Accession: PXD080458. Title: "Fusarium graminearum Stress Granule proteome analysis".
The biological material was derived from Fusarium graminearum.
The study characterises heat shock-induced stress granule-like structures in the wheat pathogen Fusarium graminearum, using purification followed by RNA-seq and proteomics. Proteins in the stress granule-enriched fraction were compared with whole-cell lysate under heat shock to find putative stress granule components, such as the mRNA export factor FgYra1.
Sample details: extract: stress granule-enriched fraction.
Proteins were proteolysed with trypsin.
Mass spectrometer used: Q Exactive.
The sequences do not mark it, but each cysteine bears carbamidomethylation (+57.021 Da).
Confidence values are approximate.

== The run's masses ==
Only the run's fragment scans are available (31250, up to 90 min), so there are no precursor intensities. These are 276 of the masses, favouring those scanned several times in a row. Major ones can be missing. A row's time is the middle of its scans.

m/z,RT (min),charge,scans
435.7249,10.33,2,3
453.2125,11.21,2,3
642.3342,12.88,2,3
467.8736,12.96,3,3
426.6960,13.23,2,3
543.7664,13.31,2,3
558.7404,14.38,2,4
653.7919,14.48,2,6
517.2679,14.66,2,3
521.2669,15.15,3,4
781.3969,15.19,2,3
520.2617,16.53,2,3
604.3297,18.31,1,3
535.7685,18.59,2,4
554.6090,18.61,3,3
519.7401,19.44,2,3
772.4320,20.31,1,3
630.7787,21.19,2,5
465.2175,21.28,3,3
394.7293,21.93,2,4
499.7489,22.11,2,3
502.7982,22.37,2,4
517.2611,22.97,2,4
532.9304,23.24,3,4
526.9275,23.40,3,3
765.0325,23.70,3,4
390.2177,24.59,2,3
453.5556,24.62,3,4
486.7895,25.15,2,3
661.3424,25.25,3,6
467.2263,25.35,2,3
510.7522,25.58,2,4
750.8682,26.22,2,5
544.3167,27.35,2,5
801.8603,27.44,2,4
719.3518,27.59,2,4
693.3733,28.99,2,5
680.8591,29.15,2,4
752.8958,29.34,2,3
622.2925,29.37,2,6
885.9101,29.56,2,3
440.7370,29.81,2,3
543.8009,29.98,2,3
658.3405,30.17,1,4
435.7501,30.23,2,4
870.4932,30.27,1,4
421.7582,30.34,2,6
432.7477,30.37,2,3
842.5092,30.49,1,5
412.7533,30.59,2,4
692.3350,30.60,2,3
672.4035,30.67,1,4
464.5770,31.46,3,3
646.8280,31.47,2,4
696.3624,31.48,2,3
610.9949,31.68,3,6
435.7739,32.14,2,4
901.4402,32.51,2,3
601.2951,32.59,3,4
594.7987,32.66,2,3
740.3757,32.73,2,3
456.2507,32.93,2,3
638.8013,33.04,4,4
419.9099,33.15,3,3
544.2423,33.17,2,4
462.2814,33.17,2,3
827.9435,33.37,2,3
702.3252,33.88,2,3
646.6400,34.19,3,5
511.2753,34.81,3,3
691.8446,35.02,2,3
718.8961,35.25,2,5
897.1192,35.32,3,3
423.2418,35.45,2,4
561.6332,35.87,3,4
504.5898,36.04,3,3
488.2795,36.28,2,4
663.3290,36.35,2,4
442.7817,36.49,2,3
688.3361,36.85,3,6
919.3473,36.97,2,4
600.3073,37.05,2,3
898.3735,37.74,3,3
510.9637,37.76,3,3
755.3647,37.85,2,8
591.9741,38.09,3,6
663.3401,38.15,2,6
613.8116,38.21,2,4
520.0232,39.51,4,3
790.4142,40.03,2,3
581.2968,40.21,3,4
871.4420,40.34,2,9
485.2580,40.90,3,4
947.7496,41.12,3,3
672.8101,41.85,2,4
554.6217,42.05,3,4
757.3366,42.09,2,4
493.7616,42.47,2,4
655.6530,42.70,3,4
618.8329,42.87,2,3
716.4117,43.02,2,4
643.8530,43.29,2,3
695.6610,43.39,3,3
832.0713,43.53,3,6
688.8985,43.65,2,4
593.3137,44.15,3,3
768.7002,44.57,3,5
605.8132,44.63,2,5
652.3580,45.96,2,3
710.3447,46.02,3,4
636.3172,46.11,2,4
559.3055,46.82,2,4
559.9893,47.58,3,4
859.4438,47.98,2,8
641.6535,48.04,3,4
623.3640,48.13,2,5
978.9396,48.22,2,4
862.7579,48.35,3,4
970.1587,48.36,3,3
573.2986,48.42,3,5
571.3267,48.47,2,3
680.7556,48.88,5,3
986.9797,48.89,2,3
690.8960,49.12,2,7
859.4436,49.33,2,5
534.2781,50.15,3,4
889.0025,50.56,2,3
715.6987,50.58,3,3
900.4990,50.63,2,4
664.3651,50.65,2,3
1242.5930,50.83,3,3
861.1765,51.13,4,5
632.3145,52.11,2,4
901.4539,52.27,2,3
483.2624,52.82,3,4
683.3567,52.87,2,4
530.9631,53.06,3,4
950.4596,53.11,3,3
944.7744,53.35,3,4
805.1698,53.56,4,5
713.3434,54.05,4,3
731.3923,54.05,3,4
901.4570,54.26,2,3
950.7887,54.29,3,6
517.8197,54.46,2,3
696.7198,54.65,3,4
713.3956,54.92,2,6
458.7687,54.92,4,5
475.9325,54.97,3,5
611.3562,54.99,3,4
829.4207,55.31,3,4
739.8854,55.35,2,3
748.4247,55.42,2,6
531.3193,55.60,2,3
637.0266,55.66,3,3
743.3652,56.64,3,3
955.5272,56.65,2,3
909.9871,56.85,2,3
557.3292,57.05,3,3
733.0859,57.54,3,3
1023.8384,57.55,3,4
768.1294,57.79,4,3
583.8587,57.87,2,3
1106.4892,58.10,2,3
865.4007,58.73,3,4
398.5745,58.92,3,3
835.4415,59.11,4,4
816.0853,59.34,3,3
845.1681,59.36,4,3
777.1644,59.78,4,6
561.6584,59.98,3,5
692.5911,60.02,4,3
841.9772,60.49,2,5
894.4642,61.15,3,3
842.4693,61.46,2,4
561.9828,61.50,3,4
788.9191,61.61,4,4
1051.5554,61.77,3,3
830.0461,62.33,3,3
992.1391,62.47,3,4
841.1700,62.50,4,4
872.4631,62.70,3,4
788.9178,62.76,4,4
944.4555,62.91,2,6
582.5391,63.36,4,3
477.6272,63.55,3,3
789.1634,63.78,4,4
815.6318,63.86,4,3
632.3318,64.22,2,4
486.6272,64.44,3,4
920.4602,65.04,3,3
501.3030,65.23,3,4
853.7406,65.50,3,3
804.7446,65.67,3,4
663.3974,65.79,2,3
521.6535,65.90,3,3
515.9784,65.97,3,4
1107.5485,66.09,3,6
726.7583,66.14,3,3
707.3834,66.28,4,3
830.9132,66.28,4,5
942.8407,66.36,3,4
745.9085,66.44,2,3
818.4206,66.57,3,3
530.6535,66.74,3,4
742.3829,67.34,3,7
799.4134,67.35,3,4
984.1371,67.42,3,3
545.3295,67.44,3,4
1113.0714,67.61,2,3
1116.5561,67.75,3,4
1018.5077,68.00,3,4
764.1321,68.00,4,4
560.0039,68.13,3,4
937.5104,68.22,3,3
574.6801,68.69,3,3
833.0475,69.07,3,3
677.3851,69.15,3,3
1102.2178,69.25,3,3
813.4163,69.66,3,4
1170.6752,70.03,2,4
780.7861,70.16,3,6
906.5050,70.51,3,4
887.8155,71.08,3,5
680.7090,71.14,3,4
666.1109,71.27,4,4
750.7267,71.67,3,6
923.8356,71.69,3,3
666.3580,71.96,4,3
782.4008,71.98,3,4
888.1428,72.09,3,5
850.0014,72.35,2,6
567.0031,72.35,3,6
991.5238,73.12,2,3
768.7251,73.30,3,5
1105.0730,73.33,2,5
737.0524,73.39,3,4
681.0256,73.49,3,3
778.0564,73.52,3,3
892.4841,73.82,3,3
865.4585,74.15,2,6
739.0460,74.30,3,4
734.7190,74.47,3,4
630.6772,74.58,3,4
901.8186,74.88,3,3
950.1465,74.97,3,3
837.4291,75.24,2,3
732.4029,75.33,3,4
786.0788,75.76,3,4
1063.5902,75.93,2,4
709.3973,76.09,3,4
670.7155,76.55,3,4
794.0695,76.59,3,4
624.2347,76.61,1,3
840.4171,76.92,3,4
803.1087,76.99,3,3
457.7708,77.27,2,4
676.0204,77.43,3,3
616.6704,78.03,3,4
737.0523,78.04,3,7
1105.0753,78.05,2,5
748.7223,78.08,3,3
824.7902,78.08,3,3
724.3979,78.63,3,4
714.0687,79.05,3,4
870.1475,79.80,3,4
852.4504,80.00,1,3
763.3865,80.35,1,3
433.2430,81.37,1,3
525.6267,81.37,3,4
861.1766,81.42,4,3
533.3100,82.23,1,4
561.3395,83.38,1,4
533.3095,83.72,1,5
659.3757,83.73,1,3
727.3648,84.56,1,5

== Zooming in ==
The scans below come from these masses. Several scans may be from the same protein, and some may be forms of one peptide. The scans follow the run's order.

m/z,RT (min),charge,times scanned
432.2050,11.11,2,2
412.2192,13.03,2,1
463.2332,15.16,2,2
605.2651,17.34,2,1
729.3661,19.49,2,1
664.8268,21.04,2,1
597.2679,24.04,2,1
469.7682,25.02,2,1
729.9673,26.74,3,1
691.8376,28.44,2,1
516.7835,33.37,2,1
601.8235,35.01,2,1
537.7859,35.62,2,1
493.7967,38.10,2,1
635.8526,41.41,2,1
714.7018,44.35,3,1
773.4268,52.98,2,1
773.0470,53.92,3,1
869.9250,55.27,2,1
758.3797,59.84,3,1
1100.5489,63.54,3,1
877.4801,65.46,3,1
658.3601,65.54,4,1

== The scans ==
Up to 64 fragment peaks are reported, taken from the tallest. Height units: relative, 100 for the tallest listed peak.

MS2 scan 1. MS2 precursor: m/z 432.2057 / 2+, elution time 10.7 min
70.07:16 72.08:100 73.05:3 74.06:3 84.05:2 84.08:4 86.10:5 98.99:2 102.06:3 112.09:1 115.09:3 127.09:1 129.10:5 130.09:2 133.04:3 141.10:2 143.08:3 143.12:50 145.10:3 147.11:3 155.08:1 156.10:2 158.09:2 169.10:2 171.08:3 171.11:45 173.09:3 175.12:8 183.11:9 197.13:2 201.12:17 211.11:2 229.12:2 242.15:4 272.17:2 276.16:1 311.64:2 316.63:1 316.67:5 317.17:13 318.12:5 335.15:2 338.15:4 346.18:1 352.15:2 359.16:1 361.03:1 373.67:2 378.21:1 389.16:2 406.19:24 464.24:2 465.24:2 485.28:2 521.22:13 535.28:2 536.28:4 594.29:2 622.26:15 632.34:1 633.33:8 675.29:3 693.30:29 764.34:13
Plausible peptides:
#1 VAATDACR | 0.99
From: ethanolamine-phosphate cytidylyltransferase (FUG_LOCUS542041, A0A4E9EMP7, Gibberella zeae)
Assignments: 72.08 imm(V); 74.06 imm(T); 112.09 imm(R-NH3); 115.09 internal-AA-CO; 133.04 imm(C(cam)); 143.08 internal-AA; 143.12 a2; 145.10 internal-AT-CO; 155.08 internal-AT-H2O; 158.09 y1-NH3; 171.11 b2; 173.09 internal-AT; 175.12 y1; 242.15 b3; 311.64 y5++; 318.12 y2-NH3; 335.15 y2; 338.15 y6-H2O++; 359.16 internal-AATD; 373.67 y7-H2O++; 389.16 y3-NH3; 406.19 y3; 521.22 y4; 622.26 y5; 675.29 y6-H2O; 693.30 y6; 764.34 y7

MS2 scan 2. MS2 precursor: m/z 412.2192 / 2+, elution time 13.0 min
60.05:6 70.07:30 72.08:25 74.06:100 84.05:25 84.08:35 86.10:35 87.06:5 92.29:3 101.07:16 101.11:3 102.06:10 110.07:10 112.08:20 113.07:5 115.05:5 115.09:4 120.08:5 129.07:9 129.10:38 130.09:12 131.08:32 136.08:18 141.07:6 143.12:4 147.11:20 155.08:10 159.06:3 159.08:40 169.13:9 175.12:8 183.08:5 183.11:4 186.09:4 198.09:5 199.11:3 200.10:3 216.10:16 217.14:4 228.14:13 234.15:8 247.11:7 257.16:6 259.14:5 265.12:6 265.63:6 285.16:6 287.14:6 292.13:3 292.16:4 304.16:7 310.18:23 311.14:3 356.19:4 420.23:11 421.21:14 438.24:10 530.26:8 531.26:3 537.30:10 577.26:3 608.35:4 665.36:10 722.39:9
Plausible peptides:
#1 TGGAVQYK | 0.99
From: alcohol dehydrogenase (MDCFG202_LOCUS81794, A0A2H3HGV4, Gibberella zeae)
Assignments: 72.08 imm(V); 74.06 a1; 84.05 imm(Q-NH3); 84.08 imm(K-NH3); 87.06 internal-GG-CO; 101.07 imm(Q); 101.11 imm(K); 115.05 internal-GG; 129.07 internal-GA; 129.10 y1-H2O; 130.09 y1-NH3; 131.08 a2; 136.08 imm(Y); 141.07 b2-H2O; 147.11 y1; 159.08 b2; 186.09 internal-GGA; 198.09 b3-H2O; 216.10 b3; 228.14 internal-VQ; 259.14 a4; 285.16 internal-GGAV; 287.14 b4; 292.13 internal-QY; 292.16 y2-H2O; 310.18 y2; 356.19 internal-GAVQ; 420.23 y3-H2O; 421.21 y3-NH3; 438.24 y3; 537.30 y4; 608.35 y5; 665.36 y6; 722.39 y7

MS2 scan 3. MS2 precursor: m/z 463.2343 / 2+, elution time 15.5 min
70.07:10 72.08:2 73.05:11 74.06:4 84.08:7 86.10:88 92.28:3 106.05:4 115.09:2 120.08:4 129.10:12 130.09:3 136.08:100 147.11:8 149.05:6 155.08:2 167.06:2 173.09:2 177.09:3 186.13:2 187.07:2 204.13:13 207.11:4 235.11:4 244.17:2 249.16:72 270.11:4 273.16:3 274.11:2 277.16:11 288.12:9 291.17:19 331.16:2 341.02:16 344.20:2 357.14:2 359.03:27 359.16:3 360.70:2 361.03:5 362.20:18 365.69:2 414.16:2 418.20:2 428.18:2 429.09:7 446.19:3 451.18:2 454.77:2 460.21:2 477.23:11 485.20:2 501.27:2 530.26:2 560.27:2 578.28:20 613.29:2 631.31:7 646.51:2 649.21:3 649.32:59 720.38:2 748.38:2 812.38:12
Plausible peptides:
#1 LYATDASGK | 0.99
From: ethanolamine-phosphate cytidylyltransferase (FUG_LOCUS542041, A0A4E9EMP7, Gibberella zeae)
Assignments: 74.06 imm(T); 84.08 imm(K-NH3); 86.10 imm(L/I); 129.10 y1-H2O; 130.09 y1-NH3; 136.08 imm(Y); 147.11 y1; 173.09 y4-NH3++; 186.13 y2-H2O; 187.07 internal-DA; 204.13 y2; 207.11 internal-YA-CO; 235.11 internal-YA; 249.16 a2; 270.11 internal-ATD-H2O; 273.16 y3-H2O; 274.11 internal-DAS; 277.16 b2; 288.12 internal-ATD; 291.17 y3; 344.20 y4-H2O; 359.16 internal-ATDA; 362.20 y4; 451.18 internal-YATD; 460.21 y5-NH3; 477.23 y5; 560.27 y6-H2O; 578.28 y6; 631.31 y7-H2O; 649.32 y7; 812.38 y8

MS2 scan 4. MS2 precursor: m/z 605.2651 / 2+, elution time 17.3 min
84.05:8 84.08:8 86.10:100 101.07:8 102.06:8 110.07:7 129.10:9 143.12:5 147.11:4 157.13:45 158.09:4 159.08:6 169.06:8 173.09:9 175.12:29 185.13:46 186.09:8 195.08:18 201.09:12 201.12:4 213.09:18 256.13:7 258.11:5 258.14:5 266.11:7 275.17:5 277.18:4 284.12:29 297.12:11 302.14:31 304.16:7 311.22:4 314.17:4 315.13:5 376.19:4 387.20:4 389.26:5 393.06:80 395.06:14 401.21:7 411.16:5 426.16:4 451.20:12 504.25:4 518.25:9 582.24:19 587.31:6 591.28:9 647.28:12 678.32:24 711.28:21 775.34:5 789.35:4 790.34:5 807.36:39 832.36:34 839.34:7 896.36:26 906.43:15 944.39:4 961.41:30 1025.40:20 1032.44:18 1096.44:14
Plausible peptides:
#1 IAEGQEMM[Oxidation]ER | 0.90
#2 IAEGQEM[Oxidation]MER | 0.05
From: ethanolamine-phosphate cytidylyltransferase (FUG_LOCUS542041, A0A4E9EMP7, Gibberella zeae)
Assignments (best match): 84.05 imm(E-H2O); 86.10 imm(L/I); 101.07 imm(Q); 102.06 imm(E); 157.13 a2; 158.09 y1-NH3; 175.12 y1; 185.13 b2; 258.11 internal-AEG; 297.12 internal-EGQ-H2O; 304.16 y2; 314.17 b3; 315.13 internal-EGQ; 387.20 y3-CH4SO; 411.16 y6-H2O++; 451.20 y3; 582.24 y4; 647.28 y5-CH4SO; 711.28 y5; 775.34 y6-CH4SO; 832.36 y7-CH4SO; 839.34 y6; 896.36 y7; 961.41 y8-CH4SO; 1025.40 y8; 1032.44 y9-CH4SO; 1096.44 y9

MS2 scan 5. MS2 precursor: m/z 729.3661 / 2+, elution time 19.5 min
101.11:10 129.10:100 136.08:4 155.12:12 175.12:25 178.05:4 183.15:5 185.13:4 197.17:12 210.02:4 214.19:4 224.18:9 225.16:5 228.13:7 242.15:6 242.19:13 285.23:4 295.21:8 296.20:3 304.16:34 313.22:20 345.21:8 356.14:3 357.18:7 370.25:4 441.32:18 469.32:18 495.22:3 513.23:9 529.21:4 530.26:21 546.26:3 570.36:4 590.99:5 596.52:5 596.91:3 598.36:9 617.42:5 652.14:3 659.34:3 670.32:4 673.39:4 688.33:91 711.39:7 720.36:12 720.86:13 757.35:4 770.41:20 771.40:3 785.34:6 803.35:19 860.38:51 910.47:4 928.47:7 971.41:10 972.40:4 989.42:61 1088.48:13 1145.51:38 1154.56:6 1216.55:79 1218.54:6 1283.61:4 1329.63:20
Plausible peptides:
#1 KLAGVEGN[Deamidated]GTPEER | 0.99
From: ethanolamine-phosphate cytidylyltransferase (FUG_LOCUS542041, A0A4E9EMP7, Gibberella zeae)
Assignments: 101.11 a1; 175.12 y1; 185.13 internal-LA; 214.19 a2; 224.18 b2-H2O; 225.16 b2-NH3; 228.13 internal-AGV; 242.15 internal-LAG; 242.19 b2; 285.23 a3; 295.21 b3-H2O; 296.20 b3-NH3; 304.16 y2; 313.22 b3; 356.14 internal-PEE; 357.18 internal-AGVE; 370.25 b4; 441.32 a5; 469.32 b5; 495.22 y9++; 513.23 y4-NH3; 530.26 y4; 570.36 a6; 598.36 b6; 670.32 y6-H2O; 688.33 y6; 720.36 parent-H2O++; 720.86 parent-NH3++; 770.41 b8; 785.34 y7-H2O; 803.35 y7; 860.38 y8; 910.47 b10-H2O; 928.47 b10; 971.41 y9-H2O; 972.40 y9-NH3; 989.42 y9; 1088.48 y10; 1145.51 y11; 1154.56 b12; 1216.55 y12; 1283.61 b13; 1329.63 y13

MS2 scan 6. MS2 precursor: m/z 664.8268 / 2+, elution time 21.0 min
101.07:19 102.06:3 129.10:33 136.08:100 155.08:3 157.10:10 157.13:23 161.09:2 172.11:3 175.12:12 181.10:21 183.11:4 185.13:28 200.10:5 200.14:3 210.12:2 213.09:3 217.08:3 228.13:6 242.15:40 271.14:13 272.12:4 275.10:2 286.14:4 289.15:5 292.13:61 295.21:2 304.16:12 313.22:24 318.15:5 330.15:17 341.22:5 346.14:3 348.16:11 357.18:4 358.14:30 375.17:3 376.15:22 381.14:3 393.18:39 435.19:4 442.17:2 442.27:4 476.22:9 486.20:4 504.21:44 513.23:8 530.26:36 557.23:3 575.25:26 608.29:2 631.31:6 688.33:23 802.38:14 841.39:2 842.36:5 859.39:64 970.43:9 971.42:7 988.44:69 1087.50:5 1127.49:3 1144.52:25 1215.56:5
Against scan 5, the neutral mass is about 129.08 Da lighter. The peaks in common include that scan's y1, y2, y4 and y6.
Plausible peptides:
#1 LAGVEGNGTPEER | 0.99
From: ethanolamine-phosphate cytidylyltransferase (FUG_LOCUS542041, A0A4E9EMP7, Gibberella zeae)
Assignments: 102.06 imm(E); 129.10 internal-GV-CO; 157.10 internal-GV; 157.13 a2; 175.12 y1; 185.13 b2; 228.13 internal-AGV; 242.15 b3; 286.14 internal-GVE; 304.16 y2; 313.22 a4; 341.22 b4; 357.18 internal-AGVE; 393.18 y7-NH3++; 513.23 y4-NH3; 530.26 y4; 608.29 y12++; 631.31 y5; 688.33 y6; 802.38 y7; 841.39 y8-H2O; 842.36 y8-NH3; 859.39 y8; 970.43 y9-H2O; 971.42 y9-NH3; 988.44 y9; 1087.50 y10; 1127.49 y11-NH3; 1144.52 y11; 1215.56 y12

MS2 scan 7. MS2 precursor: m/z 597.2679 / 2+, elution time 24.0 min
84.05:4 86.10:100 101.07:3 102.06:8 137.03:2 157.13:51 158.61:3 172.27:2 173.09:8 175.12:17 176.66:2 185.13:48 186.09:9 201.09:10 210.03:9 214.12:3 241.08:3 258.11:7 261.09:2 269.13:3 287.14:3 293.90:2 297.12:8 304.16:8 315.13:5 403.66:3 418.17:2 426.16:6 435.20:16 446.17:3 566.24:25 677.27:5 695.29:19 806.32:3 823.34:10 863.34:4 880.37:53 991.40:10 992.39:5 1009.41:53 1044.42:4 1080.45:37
Against scan 4, the neutral mass is about 15.99 Da lighter. Shared peaks include that scan's b2, y1 and y2. Shifted by that mass: scan 4's y3 to 435.20, y4 to 566.24, y5 to 695.29, y6 to 823.34, y7 to 880.37.
Plausible peptides:
#1 IAEGQEMMER | 0.99
From: ethanolamine-phosphate cytidylyltransferase (FUG_LOCUS542041, A0A4E9EMP7, Gibberella zeae)
Assignments: 84.05 imm(E-H2O); 86.10 imm(L/I); 101.07 imm(Q); 102.06 imm(E); 157.13 a2; 173.09 internal-AE-CO; 175.12 y1; 185.13 b2; 186.09 internal-GQ; 201.09 internal-AE; 258.11 internal-QE; 261.09 internal-EM; 287.14 y2-NH3; 297.12 internal-EGQ-H2O; 304.16 y2; 315.13 internal-EGQ; 403.66 y6-NH3++; 418.17 y3-NH3; 435.20 y3; 446.17 internal-GQEM; 566.24 y4; 677.27 y5-H2O; 695.29 y5; 806.32 y6-NH3; 823.34 y6; 863.34 y7-NH3; 880.37 y7; 991.40 y8-H2O; 992.39 y8-NH3; 1009.41 y8; 1080.45 y9

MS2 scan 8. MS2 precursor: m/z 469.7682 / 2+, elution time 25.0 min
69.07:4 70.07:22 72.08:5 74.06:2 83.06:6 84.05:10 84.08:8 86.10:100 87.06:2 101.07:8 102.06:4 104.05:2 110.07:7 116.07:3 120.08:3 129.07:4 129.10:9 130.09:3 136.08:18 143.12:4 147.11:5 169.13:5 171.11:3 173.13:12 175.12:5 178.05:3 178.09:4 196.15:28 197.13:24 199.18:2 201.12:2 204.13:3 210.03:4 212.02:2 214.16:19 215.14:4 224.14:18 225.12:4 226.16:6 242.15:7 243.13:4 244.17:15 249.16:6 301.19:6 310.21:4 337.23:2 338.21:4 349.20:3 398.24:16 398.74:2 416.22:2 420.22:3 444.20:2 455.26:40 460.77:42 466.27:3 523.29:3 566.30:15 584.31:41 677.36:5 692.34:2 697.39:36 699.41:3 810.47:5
Plausible peptides:
#1 QLIEGPGPK | 0.99
From: ethanolamine-phosphate cytidylyltransferase (FUG_LOCUS542041, A0A4E9EMP7, Gibberella zeae)
Assignments: 70.07 imm(P); 84.05 imm(E-H2O); 84.08 imm(K-NH3); 86.10 imm(L/I); 101.07 a1; 102.06 imm(E); 129.10 y1-H2O; 130.09 y1-NH3; 147.11 y1; 214.16 a2; 215.14 internal-IE-CO; 224.14 b2-H2O; 225.12 b2-NH3; 226.16 y2-H2O; 242.15 b2; 243.13 internal-IE; 244.17 y2; 301.19 y3; 337.23 b3-H2O; 338.21 b3-NH3; 349.20 y7++; 398.24 y4; 455.26 y5; 460.77 parent-H2O++; 466.27 b4-H2O; 523.29 b5-H2O; 566.30 y6-H2O; 584.31 y6; 677.36 b7-H2O; 697.39 y7; 810.47 y8

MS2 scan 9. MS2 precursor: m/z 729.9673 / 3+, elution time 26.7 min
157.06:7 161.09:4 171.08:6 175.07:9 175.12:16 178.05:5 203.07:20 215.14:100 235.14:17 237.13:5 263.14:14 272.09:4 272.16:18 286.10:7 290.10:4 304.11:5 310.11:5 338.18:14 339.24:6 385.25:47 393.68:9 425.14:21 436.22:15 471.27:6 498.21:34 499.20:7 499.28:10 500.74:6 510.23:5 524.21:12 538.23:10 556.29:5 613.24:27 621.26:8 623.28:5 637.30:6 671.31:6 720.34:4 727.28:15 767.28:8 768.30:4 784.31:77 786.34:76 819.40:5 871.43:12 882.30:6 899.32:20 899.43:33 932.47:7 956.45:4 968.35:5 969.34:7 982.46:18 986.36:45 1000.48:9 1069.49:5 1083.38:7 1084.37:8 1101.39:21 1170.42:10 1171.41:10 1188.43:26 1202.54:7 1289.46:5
Plausible peptides:
#1 YVVHGDDITSDSDGNDCYR | 0.99
From: ethanolamine-phosphate cytidylyltransferase (FUG_LOCUS542041, A0A4E9EMP7, Gibberella zeae)
Assignments: 175.07 internal-SD-CO; 175.12 y1; 203.07 internal-SD; 215.14 internal-IT; 235.14 a2; 237.13 internal-VH; 263.14 b2; 272.09 internal-SDS-H2O; 286.10 internal-TSD-H2O; 290.10 internal-SDS; 304.11 internal-TSD; 310.11 internal-HGD; 338.18 y2; 393.68 b7++; 425.14 internal-HGDD; 498.21 y3; 500.74 b9++; 556.29 b5; 613.24 y4; 671.31 b6; 727.28 y5; 767.28 y6-NH3; 784.31 y6; 786.34 b7; 871.43 a8; 882.30 y7-NH3; 899.43 b8; 968.35 y8-H2O; 969.34 y8-NH3; 982.46 b9-H2O; 986.36 y8; 1000.48 b9; 1069.49 b10-H2O; 1083.38 y9-H2O; 1084.37 y9-NH3; 1101.39 y9; 1170.42 y10-H2O; 1171.41 y10-NH3; 1188.43 y10; 1202.54 b11; 1289.46 y11

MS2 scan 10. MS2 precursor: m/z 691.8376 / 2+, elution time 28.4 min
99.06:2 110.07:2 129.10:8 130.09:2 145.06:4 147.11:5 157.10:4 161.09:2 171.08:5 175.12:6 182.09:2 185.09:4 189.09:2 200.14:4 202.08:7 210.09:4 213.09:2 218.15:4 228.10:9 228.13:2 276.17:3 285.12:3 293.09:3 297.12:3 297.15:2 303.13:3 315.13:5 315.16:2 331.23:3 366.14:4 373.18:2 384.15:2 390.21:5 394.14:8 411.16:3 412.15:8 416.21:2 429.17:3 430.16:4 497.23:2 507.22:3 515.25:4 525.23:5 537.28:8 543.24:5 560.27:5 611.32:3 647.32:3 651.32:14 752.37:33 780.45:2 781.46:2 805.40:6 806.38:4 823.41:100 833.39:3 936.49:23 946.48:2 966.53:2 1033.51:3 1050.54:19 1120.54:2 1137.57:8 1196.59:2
Plausible peptides:
#1 GSTSNIATNFNTR | 0.99
From: alcohol dehydrogenase (MDCFG202_LOCUS81794, A0A2H3HGV4, Gibberella zeae)
Assignments: 145.06 b2; 161.09 internal-ST-CO; 171.08 internal-ST-H2O; 175.12 y1; 189.09 internal-ST; 200.14 internal-NI-CO; 202.08 internal-SN; 228.10 b3-H2O; 228.13 internal-NI; 276.17 y2; 285.12 internal-TSN-H2O; 297.15 internal-SNI-H2O; 303.13 internal-TSN; 315.13 b4-H2O; 315.16 internal-SNI; 373.18 y3-NH3; 390.21 y3; 429.17 b5-H2O; 430.16 b5-NH3; 537.28 y4; 543.24 b6-NH3; 560.27 b6; 651.32 y5; 752.37 y6; 805.40 y7-H2O; 806.38 y7-NH3; 823.41 y7; 936.49 y8; 1033.51 y9-NH3; 1050.54 y9; 1120.54 y10-NH3; 1137.57 y10

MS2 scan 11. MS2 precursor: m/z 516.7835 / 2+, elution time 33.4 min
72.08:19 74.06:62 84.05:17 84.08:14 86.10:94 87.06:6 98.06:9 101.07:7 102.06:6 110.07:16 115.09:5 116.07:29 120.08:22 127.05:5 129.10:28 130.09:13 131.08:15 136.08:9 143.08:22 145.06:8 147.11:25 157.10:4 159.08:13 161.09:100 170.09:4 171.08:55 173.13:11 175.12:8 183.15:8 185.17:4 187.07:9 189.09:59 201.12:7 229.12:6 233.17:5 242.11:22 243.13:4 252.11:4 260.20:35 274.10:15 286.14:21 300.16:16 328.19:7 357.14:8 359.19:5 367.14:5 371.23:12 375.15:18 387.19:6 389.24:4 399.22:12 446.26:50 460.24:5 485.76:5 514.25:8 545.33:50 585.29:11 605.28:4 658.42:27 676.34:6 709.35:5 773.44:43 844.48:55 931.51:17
Plausible peptides:
#1 TSADIVGEIK | 0.99
From: alcohol dehydrogenase (MDCFG202_LOCUS81794, A0A2H3HGV4, Gibberella zeae)
Assignments: 72.08 imm(V); 74.06 a1; 84.05 imm(E-H2O); 84.08 imm(K-NH3); 86.10 imm(L/I); 102.06 imm(E); 129.10 y1-H2O; 130.09 y1-NH3; 131.08 internal-SA-CO; 147.11 y1; 157.10 internal-VG; 159.08 internal-SA; 161.09 a2; 171.08 b2-H2O; 187.07 internal-AD; 189.09 b2; 201.12 internal-DI-CO; 229.12 internal-DI; 242.11 b3-H2O; 243.13 internal-EI; 260.20 y2; 274.10 internal-SAD; 286.14 internal-VGE; 300.16 internal-ADI; 328.19 internal-DIV; 357.14 b4-H2O; 371.23 y3-H2O; 375.15 b4; 387.19 internal-SADI; 389.24 y3; 399.22 internal-ADIV; 446.26 y4; 545.33 y5; 658.42 y6; 773.44 y7; 844.48 y8; 931.51 y9

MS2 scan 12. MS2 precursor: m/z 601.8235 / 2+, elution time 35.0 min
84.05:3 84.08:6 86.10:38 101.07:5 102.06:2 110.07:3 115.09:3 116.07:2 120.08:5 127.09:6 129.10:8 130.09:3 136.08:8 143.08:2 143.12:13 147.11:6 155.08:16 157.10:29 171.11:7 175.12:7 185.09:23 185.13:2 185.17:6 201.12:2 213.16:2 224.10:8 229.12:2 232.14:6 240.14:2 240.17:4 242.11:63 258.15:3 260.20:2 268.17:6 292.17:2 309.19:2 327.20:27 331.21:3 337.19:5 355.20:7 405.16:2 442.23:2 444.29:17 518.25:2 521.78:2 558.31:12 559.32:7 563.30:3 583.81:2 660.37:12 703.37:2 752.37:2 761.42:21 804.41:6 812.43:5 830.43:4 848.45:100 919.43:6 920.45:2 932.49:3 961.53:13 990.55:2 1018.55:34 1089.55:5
Plausible peptides:
#1 SPGISTTDLVGR | 0.99
From: ethanolamine-phosphate cytidylyltransferase (FUG_LOCUS542041, A0A4E9EMP7, Gibberella zeae)
Assignments: 86.10 imm(L/I); 127.09 internal-PG-CO; 143.12 internal-GI-CO; 155.08 internal-PG; 157.10 a2; 171.11 internal-GI; 175.12 y1; 185.09 b2; 185.17 internal-LV-CO; 201.12 internal-IS; 213.16 internal-LV; 224.10 b3-H2O; 229.12 internal-DL; 232.14 y2; 240.14 internal-GIS-H2O; 242.11 b3; 258.15 internal-GIS; 268.17 internal-PGI; 327.20 a4; 331.21 y3; 337.19 b4-H2O; 355.20 b4; 405.16 internal-STTD; 442.23 b5; 444.29 y4; 558.31 y11++; 559.32 y5; 660.37 y6; 761.42 y7; 830.43 y8-H2O; 848.45 y8; 961.53 y9; 1018.55 y10

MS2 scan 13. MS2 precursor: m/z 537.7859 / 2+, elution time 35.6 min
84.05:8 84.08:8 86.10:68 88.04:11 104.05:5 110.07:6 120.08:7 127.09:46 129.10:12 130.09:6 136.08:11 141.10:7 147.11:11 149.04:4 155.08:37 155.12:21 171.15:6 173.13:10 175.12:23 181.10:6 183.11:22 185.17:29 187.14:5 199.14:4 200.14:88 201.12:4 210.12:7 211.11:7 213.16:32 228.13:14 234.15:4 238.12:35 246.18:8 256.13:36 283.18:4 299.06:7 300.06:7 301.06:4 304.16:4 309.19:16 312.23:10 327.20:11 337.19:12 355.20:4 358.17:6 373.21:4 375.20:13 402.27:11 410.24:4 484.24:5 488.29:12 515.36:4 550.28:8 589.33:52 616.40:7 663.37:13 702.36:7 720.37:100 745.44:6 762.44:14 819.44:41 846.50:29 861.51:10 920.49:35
Plausible peptides:
#1 GPTVMTLAER | 0.99
From: ethanolamine-phosphate cytidylyltransferase (FUG_LOCUS542041, A0A4E9EMP7, Gibberella zeae)
Assignments: 84.05 imm(E-H2O); 86.10 imm(L/I); 104.05 imm(M); 127.09 a2; 155.08 b2; 173.13 internal-TV-CO; 175.12 y1; 183.11 internal-TV-H2O; 201.12 internal-TV; 228.13 a3; 238.12 b3-H2O; 256.13 b3; 304.16 y2; 327.20 a4; 337.19 b4-H2O; 355.20 b4; 358.17 y3-NH3; 375.20 y3; 488.29 y4; 589.33 y5; 702.36 y6-H2O; 720.37 y6; 819.44 y7; 920.49 y8
Likely co-fragmented peptide: VLVVLTSQSK (2+), giving 147.11 y1; 213.16 b2; 234.15 y2; 312.23 b3; 550.28 y5; 663.37 y6; 762.44 y7; 861.51 y8

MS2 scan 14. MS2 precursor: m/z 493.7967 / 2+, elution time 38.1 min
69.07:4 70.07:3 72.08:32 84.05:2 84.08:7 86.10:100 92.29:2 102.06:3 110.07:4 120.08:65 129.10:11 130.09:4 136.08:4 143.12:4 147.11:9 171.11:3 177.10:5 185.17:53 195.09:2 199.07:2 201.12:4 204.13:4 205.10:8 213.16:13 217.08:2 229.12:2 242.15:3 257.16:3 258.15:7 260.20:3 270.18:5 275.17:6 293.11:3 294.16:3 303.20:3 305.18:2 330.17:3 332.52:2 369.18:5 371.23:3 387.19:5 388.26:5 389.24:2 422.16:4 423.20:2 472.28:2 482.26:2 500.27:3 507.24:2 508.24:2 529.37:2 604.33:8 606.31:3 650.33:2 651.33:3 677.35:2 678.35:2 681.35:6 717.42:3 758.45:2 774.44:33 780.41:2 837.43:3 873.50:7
Plausible peptides:
#1 IVGLSELQK | 0.98
From: alcohol dehydrogenase (MDCFG202_LOCUS81794, A0A2H3HGV4, Gibberella zeae)
Assignments: 72.08 imm(V); 84.05 imm(E-H2O); 84.08 imm(K-NH3); 86.10 imm(L/I); 102.06 imm(E); 129.10 y1-H2O; 130.09 y1-NH3; 143.12 internal-GL-CO; 147.11 y1; 171.11 internal-GL; 185.17 a2; 199.07 internal-SE-H2O; 201.12 internal-LS; 213.16 b2; 217.08 internal-SE; 242.15 internal-LQ; 257.16 y2-H2O; 258.15 y2-NH3; 270.18 b3; 275.17 y2; 294.16 y5-NH3++; 330.17 internal-LSE; 371.23 y3-NH3; 387.19 internal-GLSE; 388.26 y3; 500.27 y4-NH3; 604.33 y5; 717.42 y6; 774.44 y7

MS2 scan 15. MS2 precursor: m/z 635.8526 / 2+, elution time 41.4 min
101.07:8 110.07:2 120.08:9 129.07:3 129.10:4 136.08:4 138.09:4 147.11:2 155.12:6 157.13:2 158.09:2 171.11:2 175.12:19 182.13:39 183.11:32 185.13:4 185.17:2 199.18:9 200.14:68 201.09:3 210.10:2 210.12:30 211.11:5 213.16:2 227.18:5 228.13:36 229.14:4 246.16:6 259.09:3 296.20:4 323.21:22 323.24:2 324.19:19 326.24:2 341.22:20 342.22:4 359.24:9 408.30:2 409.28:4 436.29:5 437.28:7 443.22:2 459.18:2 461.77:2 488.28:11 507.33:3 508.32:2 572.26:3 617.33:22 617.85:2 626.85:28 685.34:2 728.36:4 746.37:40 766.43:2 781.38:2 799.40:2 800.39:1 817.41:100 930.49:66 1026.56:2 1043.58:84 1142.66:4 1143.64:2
Plausible peptides:
#1 QVLLAEEELAR | 0.99
From: ethanolamine-phosphate cytidylyltransferase (FUG_LOCUS542041, A0A4E9EMP7, Gibberella zeae)
Assignments: 101.07 a1; 157.13 internal-LA-CO; 158.09 y1-NH3; 175.12 y1; 185.13 internal-LA; 185.17 internal-VL-CO; 199.18 internal-LL-CO; 200.14 a2; 201.09 internal-AE; 210.12 b2-H2O; 211.11 b2-NH3; 213.16 internal-VL; 227.18 internal-LL; 228.13 b2; 246.16 y2; 259.09 internal-EE; 323.21 b3-H2O; 324.19 b3-NH3; 326.24 internal-VLL; 341.22 b3; 342.22 y3-NH3; 359.24 y3; 436.29 b4-H2O; 437.28 b4-NH3; 443.22 internal-LAEE; 459.18 internal-AEEE; 488.28 y4; 507.33 b5-H2O; 508.32 b5-NH3; 617.33 y5; 626.85 parent-H2O++; 728.36 y6-H2O; 746.37 y6; 799.40 y7-H2O; 817.41 y7; 930.49 y8; 1026.56 y9-NH3; 1043.58 y9

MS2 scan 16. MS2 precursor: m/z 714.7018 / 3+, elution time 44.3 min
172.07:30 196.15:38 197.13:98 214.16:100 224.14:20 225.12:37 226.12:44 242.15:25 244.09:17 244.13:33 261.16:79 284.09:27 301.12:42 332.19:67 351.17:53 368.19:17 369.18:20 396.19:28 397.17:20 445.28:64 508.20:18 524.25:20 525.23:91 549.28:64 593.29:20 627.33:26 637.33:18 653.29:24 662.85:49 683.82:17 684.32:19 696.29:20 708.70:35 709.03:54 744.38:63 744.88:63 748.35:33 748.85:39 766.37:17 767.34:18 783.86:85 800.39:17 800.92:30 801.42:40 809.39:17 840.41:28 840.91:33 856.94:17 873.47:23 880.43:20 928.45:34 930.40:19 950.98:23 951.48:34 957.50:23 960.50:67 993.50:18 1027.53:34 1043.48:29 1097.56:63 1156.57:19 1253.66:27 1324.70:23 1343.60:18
Plausible peptides:
#1 QLGNELYAGVHSDEAILANK | 0.99
From: ethanolamine-phosphate cytidylyltransferase (FUG_LOCUS542041, A0A4E9EMP7, Gibberella zeae)
Assignments: 172.07 internal-GN; 214.16 a2; 224.14 b2-H2O; 225.12 b2-NH3; 242.15 b2; 244.09 internal-NE; 244.13 y2-NH3; 261.16 y2; 301.12 internal-GNE; 332.19 y3; 396.19 b4-NH3; 445.28 y4; 524.25 b5-H2O; 525.23 b5-NH3; 549.28 y10++; 627.33 y12++; 637.33 b6-H2O; 662.85 y13++; 683.82 b13-H2O++; 684.32 b13-NH3++; 708.70 parent-H2O+++; 709.03 parent-NH3+++; 744.38 y14++; 744.88 y14++ isotope; 748.35 b14-H2O++; 748.85 b14-H2O++ isotope; 783.86 b15-H2O++; 800.39 b7-H2O; 800.92 y15++; 801.42 y15++ isotope; 840.41 b16-H2O++; 840.91 b16-NH3++; 873.47 y8; 928.45 b9-H2O; 950.98 y18++; 951.48 y18++ isotope; 960.50 y9; 1027.53 b10-H2O; 1097.56 y10; 1253.66 y12; 1324.70 y13

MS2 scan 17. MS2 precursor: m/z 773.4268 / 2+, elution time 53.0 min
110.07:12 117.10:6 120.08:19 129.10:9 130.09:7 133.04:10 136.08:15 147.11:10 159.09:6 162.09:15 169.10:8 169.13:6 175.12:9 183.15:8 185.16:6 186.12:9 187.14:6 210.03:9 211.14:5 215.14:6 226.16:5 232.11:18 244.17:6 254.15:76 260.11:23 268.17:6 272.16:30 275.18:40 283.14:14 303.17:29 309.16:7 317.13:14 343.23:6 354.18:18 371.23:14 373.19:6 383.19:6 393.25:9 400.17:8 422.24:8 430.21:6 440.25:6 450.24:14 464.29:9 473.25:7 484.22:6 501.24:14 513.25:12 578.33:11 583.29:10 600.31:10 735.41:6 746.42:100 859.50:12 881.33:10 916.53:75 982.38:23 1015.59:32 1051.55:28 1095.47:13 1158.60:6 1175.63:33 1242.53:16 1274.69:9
Plausible peptides:
#1 GTIVCVGLPANAFVK | 0.99
From: alcohol dehydrogenase (MDCFG202_LOCUS81794, A0A2H3HGV4, Gibberella zeae)
Assignments: 120.08 imm(F); 129.10 y1-H2O; 130.09 y1-NH3; 133.04 imm(C(cam)); 147.11 y1; 169.10 internal-PA; 183.15 internal-LP-CO; 187.14 internal-TI-CO; 211.14 internal-LP; 215.14 internal-TI; 232.11 internal-VC-CO; 244.17 a3; 254.15 b3-H2O; 260.11 internal-VC; 268.17 internal-GLP; 272.16 b3; 283.14 internal-PAN; 317.13 internal-CVG; 343.23 a4; 354.18 internal-PANA; 371.23 b4; 373.19 internal-IVC; 393.25 y3; 430.21 internal-CVGL; 464.29 y4; 501.24 internal-PANAF; 513.25 b5-H2O; 578.33 y5; 600.31 internal-PANAFV; 746.42 y7; 859.50 y8; 916.53 y9; 1015.59 y10; 1158.60 y11-NH3; 1175.63 y11; 1274.69 y12

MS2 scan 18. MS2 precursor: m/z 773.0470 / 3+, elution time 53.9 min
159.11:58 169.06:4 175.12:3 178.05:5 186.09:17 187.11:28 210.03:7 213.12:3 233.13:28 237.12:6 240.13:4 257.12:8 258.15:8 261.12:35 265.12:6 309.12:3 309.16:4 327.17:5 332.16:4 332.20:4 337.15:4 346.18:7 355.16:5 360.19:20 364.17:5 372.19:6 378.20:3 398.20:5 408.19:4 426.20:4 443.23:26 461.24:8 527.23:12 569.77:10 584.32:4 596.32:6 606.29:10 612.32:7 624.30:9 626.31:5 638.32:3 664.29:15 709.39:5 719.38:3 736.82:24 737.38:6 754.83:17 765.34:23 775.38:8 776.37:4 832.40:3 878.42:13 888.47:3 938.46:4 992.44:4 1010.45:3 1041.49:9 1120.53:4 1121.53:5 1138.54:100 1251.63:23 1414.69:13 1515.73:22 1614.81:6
Plausible peptides:
#1 SVANAPYVTYLPYITHYGCK | 0.99
From: ethanolamine-phosphate cytidylyltransferase (FUG_LOCUS542041, A0A4E9EMP7, Gibberella zeae)
Assignments: 159.11 a2; 186.09 internal-AN; 187.11 b2; 233.13 internal-PY-CO; 237.12 internal-TY-CO; 240.13 b3-H2O; 257.12 internal-ANA; 258.15 b3; 261.12 internal-PY; 265.12 internal-TY; 332.16 internal-APY; 355.16 b4-NH3; 360.19 internal-PYV; 364.17 y3; 372.19 b4; 378.20 internal-TYL; 426.20 b5-NH3; 443.23 b5; 461.24 internal-PYVT; 527.23 y4; 569.77 y9++; 612.32 internal-PYITH; 624.30 internal-PYVTY; 626.31 y10++; 664.29 y5; 765.34 y6; 775.38 internal-PYITHY; 878.42 y7; 1041.49 y8; 1120.53 y9-H2O; 1121.53 y9-H2O isotope; 1138.54 y9; 1251.63 y10; 1414.69 y11; 1515.73 y12; 1614.81 y13

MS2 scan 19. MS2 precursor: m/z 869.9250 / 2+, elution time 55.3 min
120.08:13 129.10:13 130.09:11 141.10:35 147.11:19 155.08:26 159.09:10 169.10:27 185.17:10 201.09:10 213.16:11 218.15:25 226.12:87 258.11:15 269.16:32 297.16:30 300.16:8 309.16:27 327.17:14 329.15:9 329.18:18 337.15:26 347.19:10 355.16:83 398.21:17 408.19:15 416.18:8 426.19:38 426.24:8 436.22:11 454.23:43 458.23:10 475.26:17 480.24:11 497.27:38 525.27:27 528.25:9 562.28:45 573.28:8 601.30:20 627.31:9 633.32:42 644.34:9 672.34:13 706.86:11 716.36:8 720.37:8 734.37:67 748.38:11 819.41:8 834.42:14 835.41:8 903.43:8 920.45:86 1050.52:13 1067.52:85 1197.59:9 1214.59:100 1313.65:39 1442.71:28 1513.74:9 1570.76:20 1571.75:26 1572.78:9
Plausible peptides:
#1 APGAEVFFWTASQEAK | 0.99
From: ethanolamine-phosphate cytidylyltransferase (FUG_LOCUS542041, A0A4E9EMP7, Gibberella zeae)
Assignments: 120.08 imm(F); 129.10 y1-H2O; 130.09 y1-NH3; 141.10 a2; 147.11 y1; 155.08 internal-PG; 159.09 imm(W); 169.10 b2; 201.09 internal-AE; 218.15 y2; 226.12 b3; 258.11 internal-QE; 269.16 a4; 297.16 b4; 300.16 internal-AEV; 329.15 internal-QEA; 329.18 y3-H2O; 347.19 y3; 355.16 internal-PGAE; 408.19 b5-H2O; 416.18 internal-ASQE; 454.23 internal-PGAEV; 458.23 y4-NH3; 475.26 y4; 497.27 a6; 525.27 b6; 562.28 y5; 601.30 internal-PGAEVF; 633.32 y6; 644.34 a7; 672.34 b7; 716.36 y7-H2O; 734.37 y7; 819.41 b8; 834.42 y15++; 903.43 y8-NH3; 920.45 y8; 1067.52 y9; 1214.59 y10; 1313.65 y11; 1442.71 y12; 1513.74 y13; 1570.76 y14; 1571.75 y14 isotope

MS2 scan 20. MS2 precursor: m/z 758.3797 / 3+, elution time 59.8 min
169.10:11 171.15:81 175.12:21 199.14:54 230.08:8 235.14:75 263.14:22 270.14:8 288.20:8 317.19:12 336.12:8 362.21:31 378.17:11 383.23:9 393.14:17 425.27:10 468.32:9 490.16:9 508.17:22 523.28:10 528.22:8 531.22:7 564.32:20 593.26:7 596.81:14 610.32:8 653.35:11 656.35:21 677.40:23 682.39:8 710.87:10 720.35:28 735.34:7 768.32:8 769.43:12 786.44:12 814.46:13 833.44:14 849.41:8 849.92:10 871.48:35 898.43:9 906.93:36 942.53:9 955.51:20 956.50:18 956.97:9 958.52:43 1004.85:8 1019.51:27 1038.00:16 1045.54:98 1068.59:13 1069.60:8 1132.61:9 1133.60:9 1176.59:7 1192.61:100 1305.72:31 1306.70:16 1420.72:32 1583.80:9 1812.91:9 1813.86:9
Plausible peptides:
#1 VVYVDGGYDLFSSGHIEFLR | 0.99
From: ethanolamine-phosphate cytidylyltransferase (FUG_LOCUS542041, A0A4E9EMP7, Gibberella zeae)
Assignments: 171.15 a2; 175.12 y1; 199.14 b2; 230.08 internal-DGG; 235.14 internal-VY-CO; 263.14 internal-VY; 288.20 y2; 336.12 internal-GYD; 362.21 b3; 378.17 internal-YVD; 393.14 internal-DGGY; 523.28 y9++; 564.32 y4; 596.81 y10++; 653.35 y11++; 677.40 y5; 710.87 y12++; 814.46 y6; 849.41 y15++; 871.48 y7; 898.43 y16-NH3++; 906.93 y16++; 958.52 y8; 1038.00 y18++; 1045.54 y9; 1192.61 y10; 1305.72 y11; 1420.72 y12; 1583.80 y13

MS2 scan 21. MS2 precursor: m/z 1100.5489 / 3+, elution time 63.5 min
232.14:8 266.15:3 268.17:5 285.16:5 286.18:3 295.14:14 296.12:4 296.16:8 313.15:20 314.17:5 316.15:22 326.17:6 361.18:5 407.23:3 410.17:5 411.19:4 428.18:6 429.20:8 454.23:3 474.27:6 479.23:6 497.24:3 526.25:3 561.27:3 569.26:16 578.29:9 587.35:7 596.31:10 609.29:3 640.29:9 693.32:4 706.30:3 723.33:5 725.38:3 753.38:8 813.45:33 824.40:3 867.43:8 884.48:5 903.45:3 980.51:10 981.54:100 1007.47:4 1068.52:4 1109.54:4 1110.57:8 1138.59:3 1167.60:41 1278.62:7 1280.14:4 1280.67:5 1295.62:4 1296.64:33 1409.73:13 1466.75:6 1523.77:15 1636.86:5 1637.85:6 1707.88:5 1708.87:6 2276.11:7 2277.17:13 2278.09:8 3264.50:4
Plausible peptides:
#1 [Acetyl]-ASIDPTNPSVPIDQDALNLEGEPAPELLEGR | 0.99
From: ethanolamine-phosphate cytidylyltransferase (FUG_LOCUS542041, A0A4E9EMP7, Gibberella zeae)
Assignments: 232.14 y2; 266.15 internal-PAP; 286.18 a3; 295.14 internal-PTN-H2O; 296.16 b3-H2O; 313.15 internal-PTN; 314.17 b3; 316.15 internal-SID; 326.17 internal-IDP; 361.18 y3; 407.23 y7++; 411.19 b4-H2O; 428.18 internal-DPTN; 429.20 b4; 454.23 internal-PIDQ; 474.27 y4; 497.24 internal-PTNPS; 526.25 b5; 569.26 internal-PIDQD; 587.35 y5; 596.31 internal-PTNPSV; 609.29 b6-H2O; 640.29 internal-PIDQDA; 723.33 b7-H2O; 753.38 y14-H2O++; 813.45 y7; 884.48 y8; 903.45 y17-NH3++; 981.54 y9; 1007.47 b10-NH3; 1110.57 y10; 1138.59 y21++; 1167.60 y11; 1278.62 y12-H2O; 1280.14 y24++; 1296.64 y12; 1409.73 y13; 1523.77 y14; 1636.86 y15; 1637.85 y15 isotope; 1707.88 y16; 1708.87 y16 isotope; 2276.11 y21

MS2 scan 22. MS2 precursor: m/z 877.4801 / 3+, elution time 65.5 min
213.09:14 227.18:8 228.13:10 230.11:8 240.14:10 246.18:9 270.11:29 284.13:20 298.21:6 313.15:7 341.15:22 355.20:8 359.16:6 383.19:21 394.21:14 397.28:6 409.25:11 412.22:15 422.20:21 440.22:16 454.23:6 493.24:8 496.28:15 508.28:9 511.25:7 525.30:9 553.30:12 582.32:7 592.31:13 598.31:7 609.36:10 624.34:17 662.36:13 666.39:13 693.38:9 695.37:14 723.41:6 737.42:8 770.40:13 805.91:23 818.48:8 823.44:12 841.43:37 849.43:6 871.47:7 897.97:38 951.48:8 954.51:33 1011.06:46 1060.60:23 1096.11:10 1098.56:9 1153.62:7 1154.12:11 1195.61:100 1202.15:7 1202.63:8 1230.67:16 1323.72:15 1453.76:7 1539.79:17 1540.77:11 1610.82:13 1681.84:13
Plausible peptides:
#1 GLGPDAVLLLAASEKPFQQASQYVK | 0.99
From: alcohol dehydrogenase (MDCFG202_LOCUS81794, A0A2H3HGV4, Gibberella zeae)
Assignments: 213.09 internal-PD; 227.18 internal-LL; 228.13 b3; 230.11 internal-AAS; 246.18 y2; 270.11 internal-GPD; 284.13 internal-PDA; 298.21 internal-LLA; 341.15 internal-GPDA; 355.20 internal-EKP; 359.16 internal-AASE; 383.19 internal-LGPD; 397.28 internal-AVLL; 409.25 y3; 412.22 y7++; 422.20 b5-H2O; 440.22 b5; 493.24 b6-H2O; 496.28 internal-PDAVL; 511.25 b6; 592.31 b7-H2O; 598.31 y10++; 609.36 internal-PDAVLL; 624.34 y5; 662.36 y11++; 695.37 y6; 723.41 b8; 770.40 y13++; 805.91 y14++; 818.48 b9-H2O; 823.44 y7; 841.43 y15++; 871.47 parent-H2O+++; 897.97 y16++; 951.48 y8; 954.51 y17++; 1011.06 y18++; 1060.60 y19++; 1096.11 y20++; 1098.56 y9; 1153.62 y21++; 1154.12 y21++ isotope; 1195.61 y10; 1202.15 y22++; 1230.67 y23++; 1323.72 y11; 1539.79 y13; 1610.82 y14; 1681.84 y15

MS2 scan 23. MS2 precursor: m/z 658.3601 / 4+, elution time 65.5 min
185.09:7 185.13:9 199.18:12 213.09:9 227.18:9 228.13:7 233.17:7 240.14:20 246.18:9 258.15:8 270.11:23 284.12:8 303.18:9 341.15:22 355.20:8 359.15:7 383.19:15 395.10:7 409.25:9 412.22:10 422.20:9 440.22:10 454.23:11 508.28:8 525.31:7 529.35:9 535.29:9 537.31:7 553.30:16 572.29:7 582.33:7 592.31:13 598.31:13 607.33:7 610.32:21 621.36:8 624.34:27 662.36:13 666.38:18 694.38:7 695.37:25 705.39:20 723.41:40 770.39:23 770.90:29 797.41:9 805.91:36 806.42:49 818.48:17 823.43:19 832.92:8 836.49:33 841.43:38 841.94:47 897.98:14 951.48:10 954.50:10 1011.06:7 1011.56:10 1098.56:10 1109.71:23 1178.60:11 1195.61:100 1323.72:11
The same neutral mass as scan 22, at another charge and at about the same time. Shared peaks include that scan's y11, y11++, y13++, y14++, y15++, y16++, y17++ and y18++.
Plausible peptides:
#1 GLGPDAVLLLAASEKPFQQASQYVK | 0.99
From: alcohol dehydrogenase (MDCFG202_LOCUS81794, A0A2H3HGV4, Gibberella zeae)
Assignments: 185.09 internal-PD-CO; 185.13 internal-LA; 199.18 internal-LL-CO; 213.09 internal-PD; 227.18 internal-LL; 228.13 b3; 240.14 internal-EK-H2O; 246.18 y2; 258.15 internal-EK; 270.11 internal-GPD; 284.12 internal-PDA; 341.15 internal-GPDA; 355.20 internal-EKP; 359.15 internal-AASE; 383.19 internal-LGPD; 409.25 y3; 412.22 y7++; 422.20 b5-H2O; 440.22 b5; 537.31 y4; 572.29 internal-PFQQA; 582.33 a7; 592.31 b7-H2O; 598.31 y10++; 610.32 b7; 624.34 y5; 662.36 y11++; 695.37 y6; 705.39 b8-H2O; 723.41 b8; 770.39 y13++; 770.90 y13++ isotope; 797.41 y14-NH3++; 805.91 y14++; 806.42 y7-NH3; 818.48 b9-H2O; 823.43 y7; 832.92 y15-NH3++; 836.49 b9; 841.43 y15++; 841.94 y15++ isotope; 897.98 y16++; 951.48 y8; 954.50 y17++; 1011.06 y18++; 1011.56 y18++ isotope; 1098.56 y9; 1178.60 y10-NH3; 1195.61 y10; 1323.72 y11

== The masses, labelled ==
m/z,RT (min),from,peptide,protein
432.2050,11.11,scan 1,VAATDACR,ethanolamine-phosphate cytidylyltransferase (A0A4E9EMP7)
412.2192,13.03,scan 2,TGGAVQYK,alcohol dehydrogenase (A0A2H3HGV4)
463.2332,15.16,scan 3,LYATDASGK,ethanolamine-phosphate cytidylyltransferase (A0A4E9EMP7)
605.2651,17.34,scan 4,IAEGQEMM[Oxidation]ER (site uncertain),ethanolamine-phosphate cytidylyltransferase (A0A4E9EMP7)
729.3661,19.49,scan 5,KLAGVEGN[Deamidated]GTPEER,ethanolamine-phosphate cytidylyltransferase (A0A4E9EMP7)
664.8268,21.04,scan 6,LAGVEGNGTPEER,ethanolamine-phosphate cytidylyltransferase (A0A4E9EMP7)
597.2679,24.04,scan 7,IAEGQEMMER,ethanolamine-phosphate cytidylyltransferase (A0A4E9EMP7)
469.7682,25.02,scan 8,QLIEGPGPK,ethanolamine-phosphate cytidylyltransferase (A0A4E9EMP7)
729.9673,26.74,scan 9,YVVHGDDITSDSDGNDCYR,ethanolamine-phosphate cytidylyltransferase (A0A4E9EMP7)
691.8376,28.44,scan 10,GSTSNIATNFNTR,alcohol dehydrogenase (A0A2H3HGV4)
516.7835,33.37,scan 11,TSADIVGEIK,alcohol dehydrogenase (A0A2H3HGV4)
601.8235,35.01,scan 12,SPGISTTDLVGR,ethanolamine-phosphate cytidylyltransferase (A0A4E9EMP7)
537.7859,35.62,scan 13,GPTVMTLAER,ethanolamine-phosphate cytidylyltransferase (A0A4E9EMP7)
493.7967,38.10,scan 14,IVGLSELQK,alcohol dehydrogenase (A0A2H3HGV4)
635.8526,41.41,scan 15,QVLLAEEELAR,ethanolamine-phosphate cytidylyltransferase (A0A4E9EMP7)
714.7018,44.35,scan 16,QLGNELYAGVHSDEAILANK,ethanolamine-phosphate cytidylyltransferase (A0A4E9EMP7)
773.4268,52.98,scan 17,GTIVCVGLPANAFVK,alcohol dehydrogenase (A0A2H3HGV4)
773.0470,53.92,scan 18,SVANAPYVTYLPYITHYGCK,ethanolamine-phosphate cytidylyltransferase (A0A4E9EMP7)
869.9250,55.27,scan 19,APGAEVFFWTASQEAK,ethanolamine-phosphate cytidylyltransferase (A0A4E9EMP7)
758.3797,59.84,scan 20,VVYVDGGYDLFSSGHIEFLR,ethanolamine-phosphate cytidylyltransferase (A0A4E9EMP7)
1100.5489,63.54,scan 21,[Acetyl]-ASIDPTNPSVPIDQDALNLEGEPAPELLEGR,ethanolamine-phosphate cytidylyltransferase (A0A4E9EMP7)
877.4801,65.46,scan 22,GLGPDAVLLLAASEKPFQQASQYVK,alcohol dehydrogenase (A0A2H3HGV4)
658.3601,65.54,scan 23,GLGPDAVLLLAASEKPFQQASQYVK,alcohol dehydrogenase (A0A2H3HGV4)

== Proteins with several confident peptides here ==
- Scans 1, 3, 4, 5, 6, 7, 8, 9, 12, 13, 15, 16, 18, 19, 20 and 21: 15 peptides of ethanolamine-phosphate cytidylyltransferase (FUG_LOCUS542041, A0A4E9EMP7, Gibberella zeae). These scans cover residues 2-32, 55-92, 97-135, 149-160, 176-199, 202-226, 239-247 and 252-282 of its 456 residues.
- Scans 2, 10, 11, 14, 17, 22 and 23: 6 peptides of alcohol dehydrogenase (MDCFG202_LOCUS81794, A0A2H3HGV4, Gibberella zeae). These scans cover residues 69-81, 105-112, 314-323, 328-352, 355-369 and 411-419 of its 439 residues.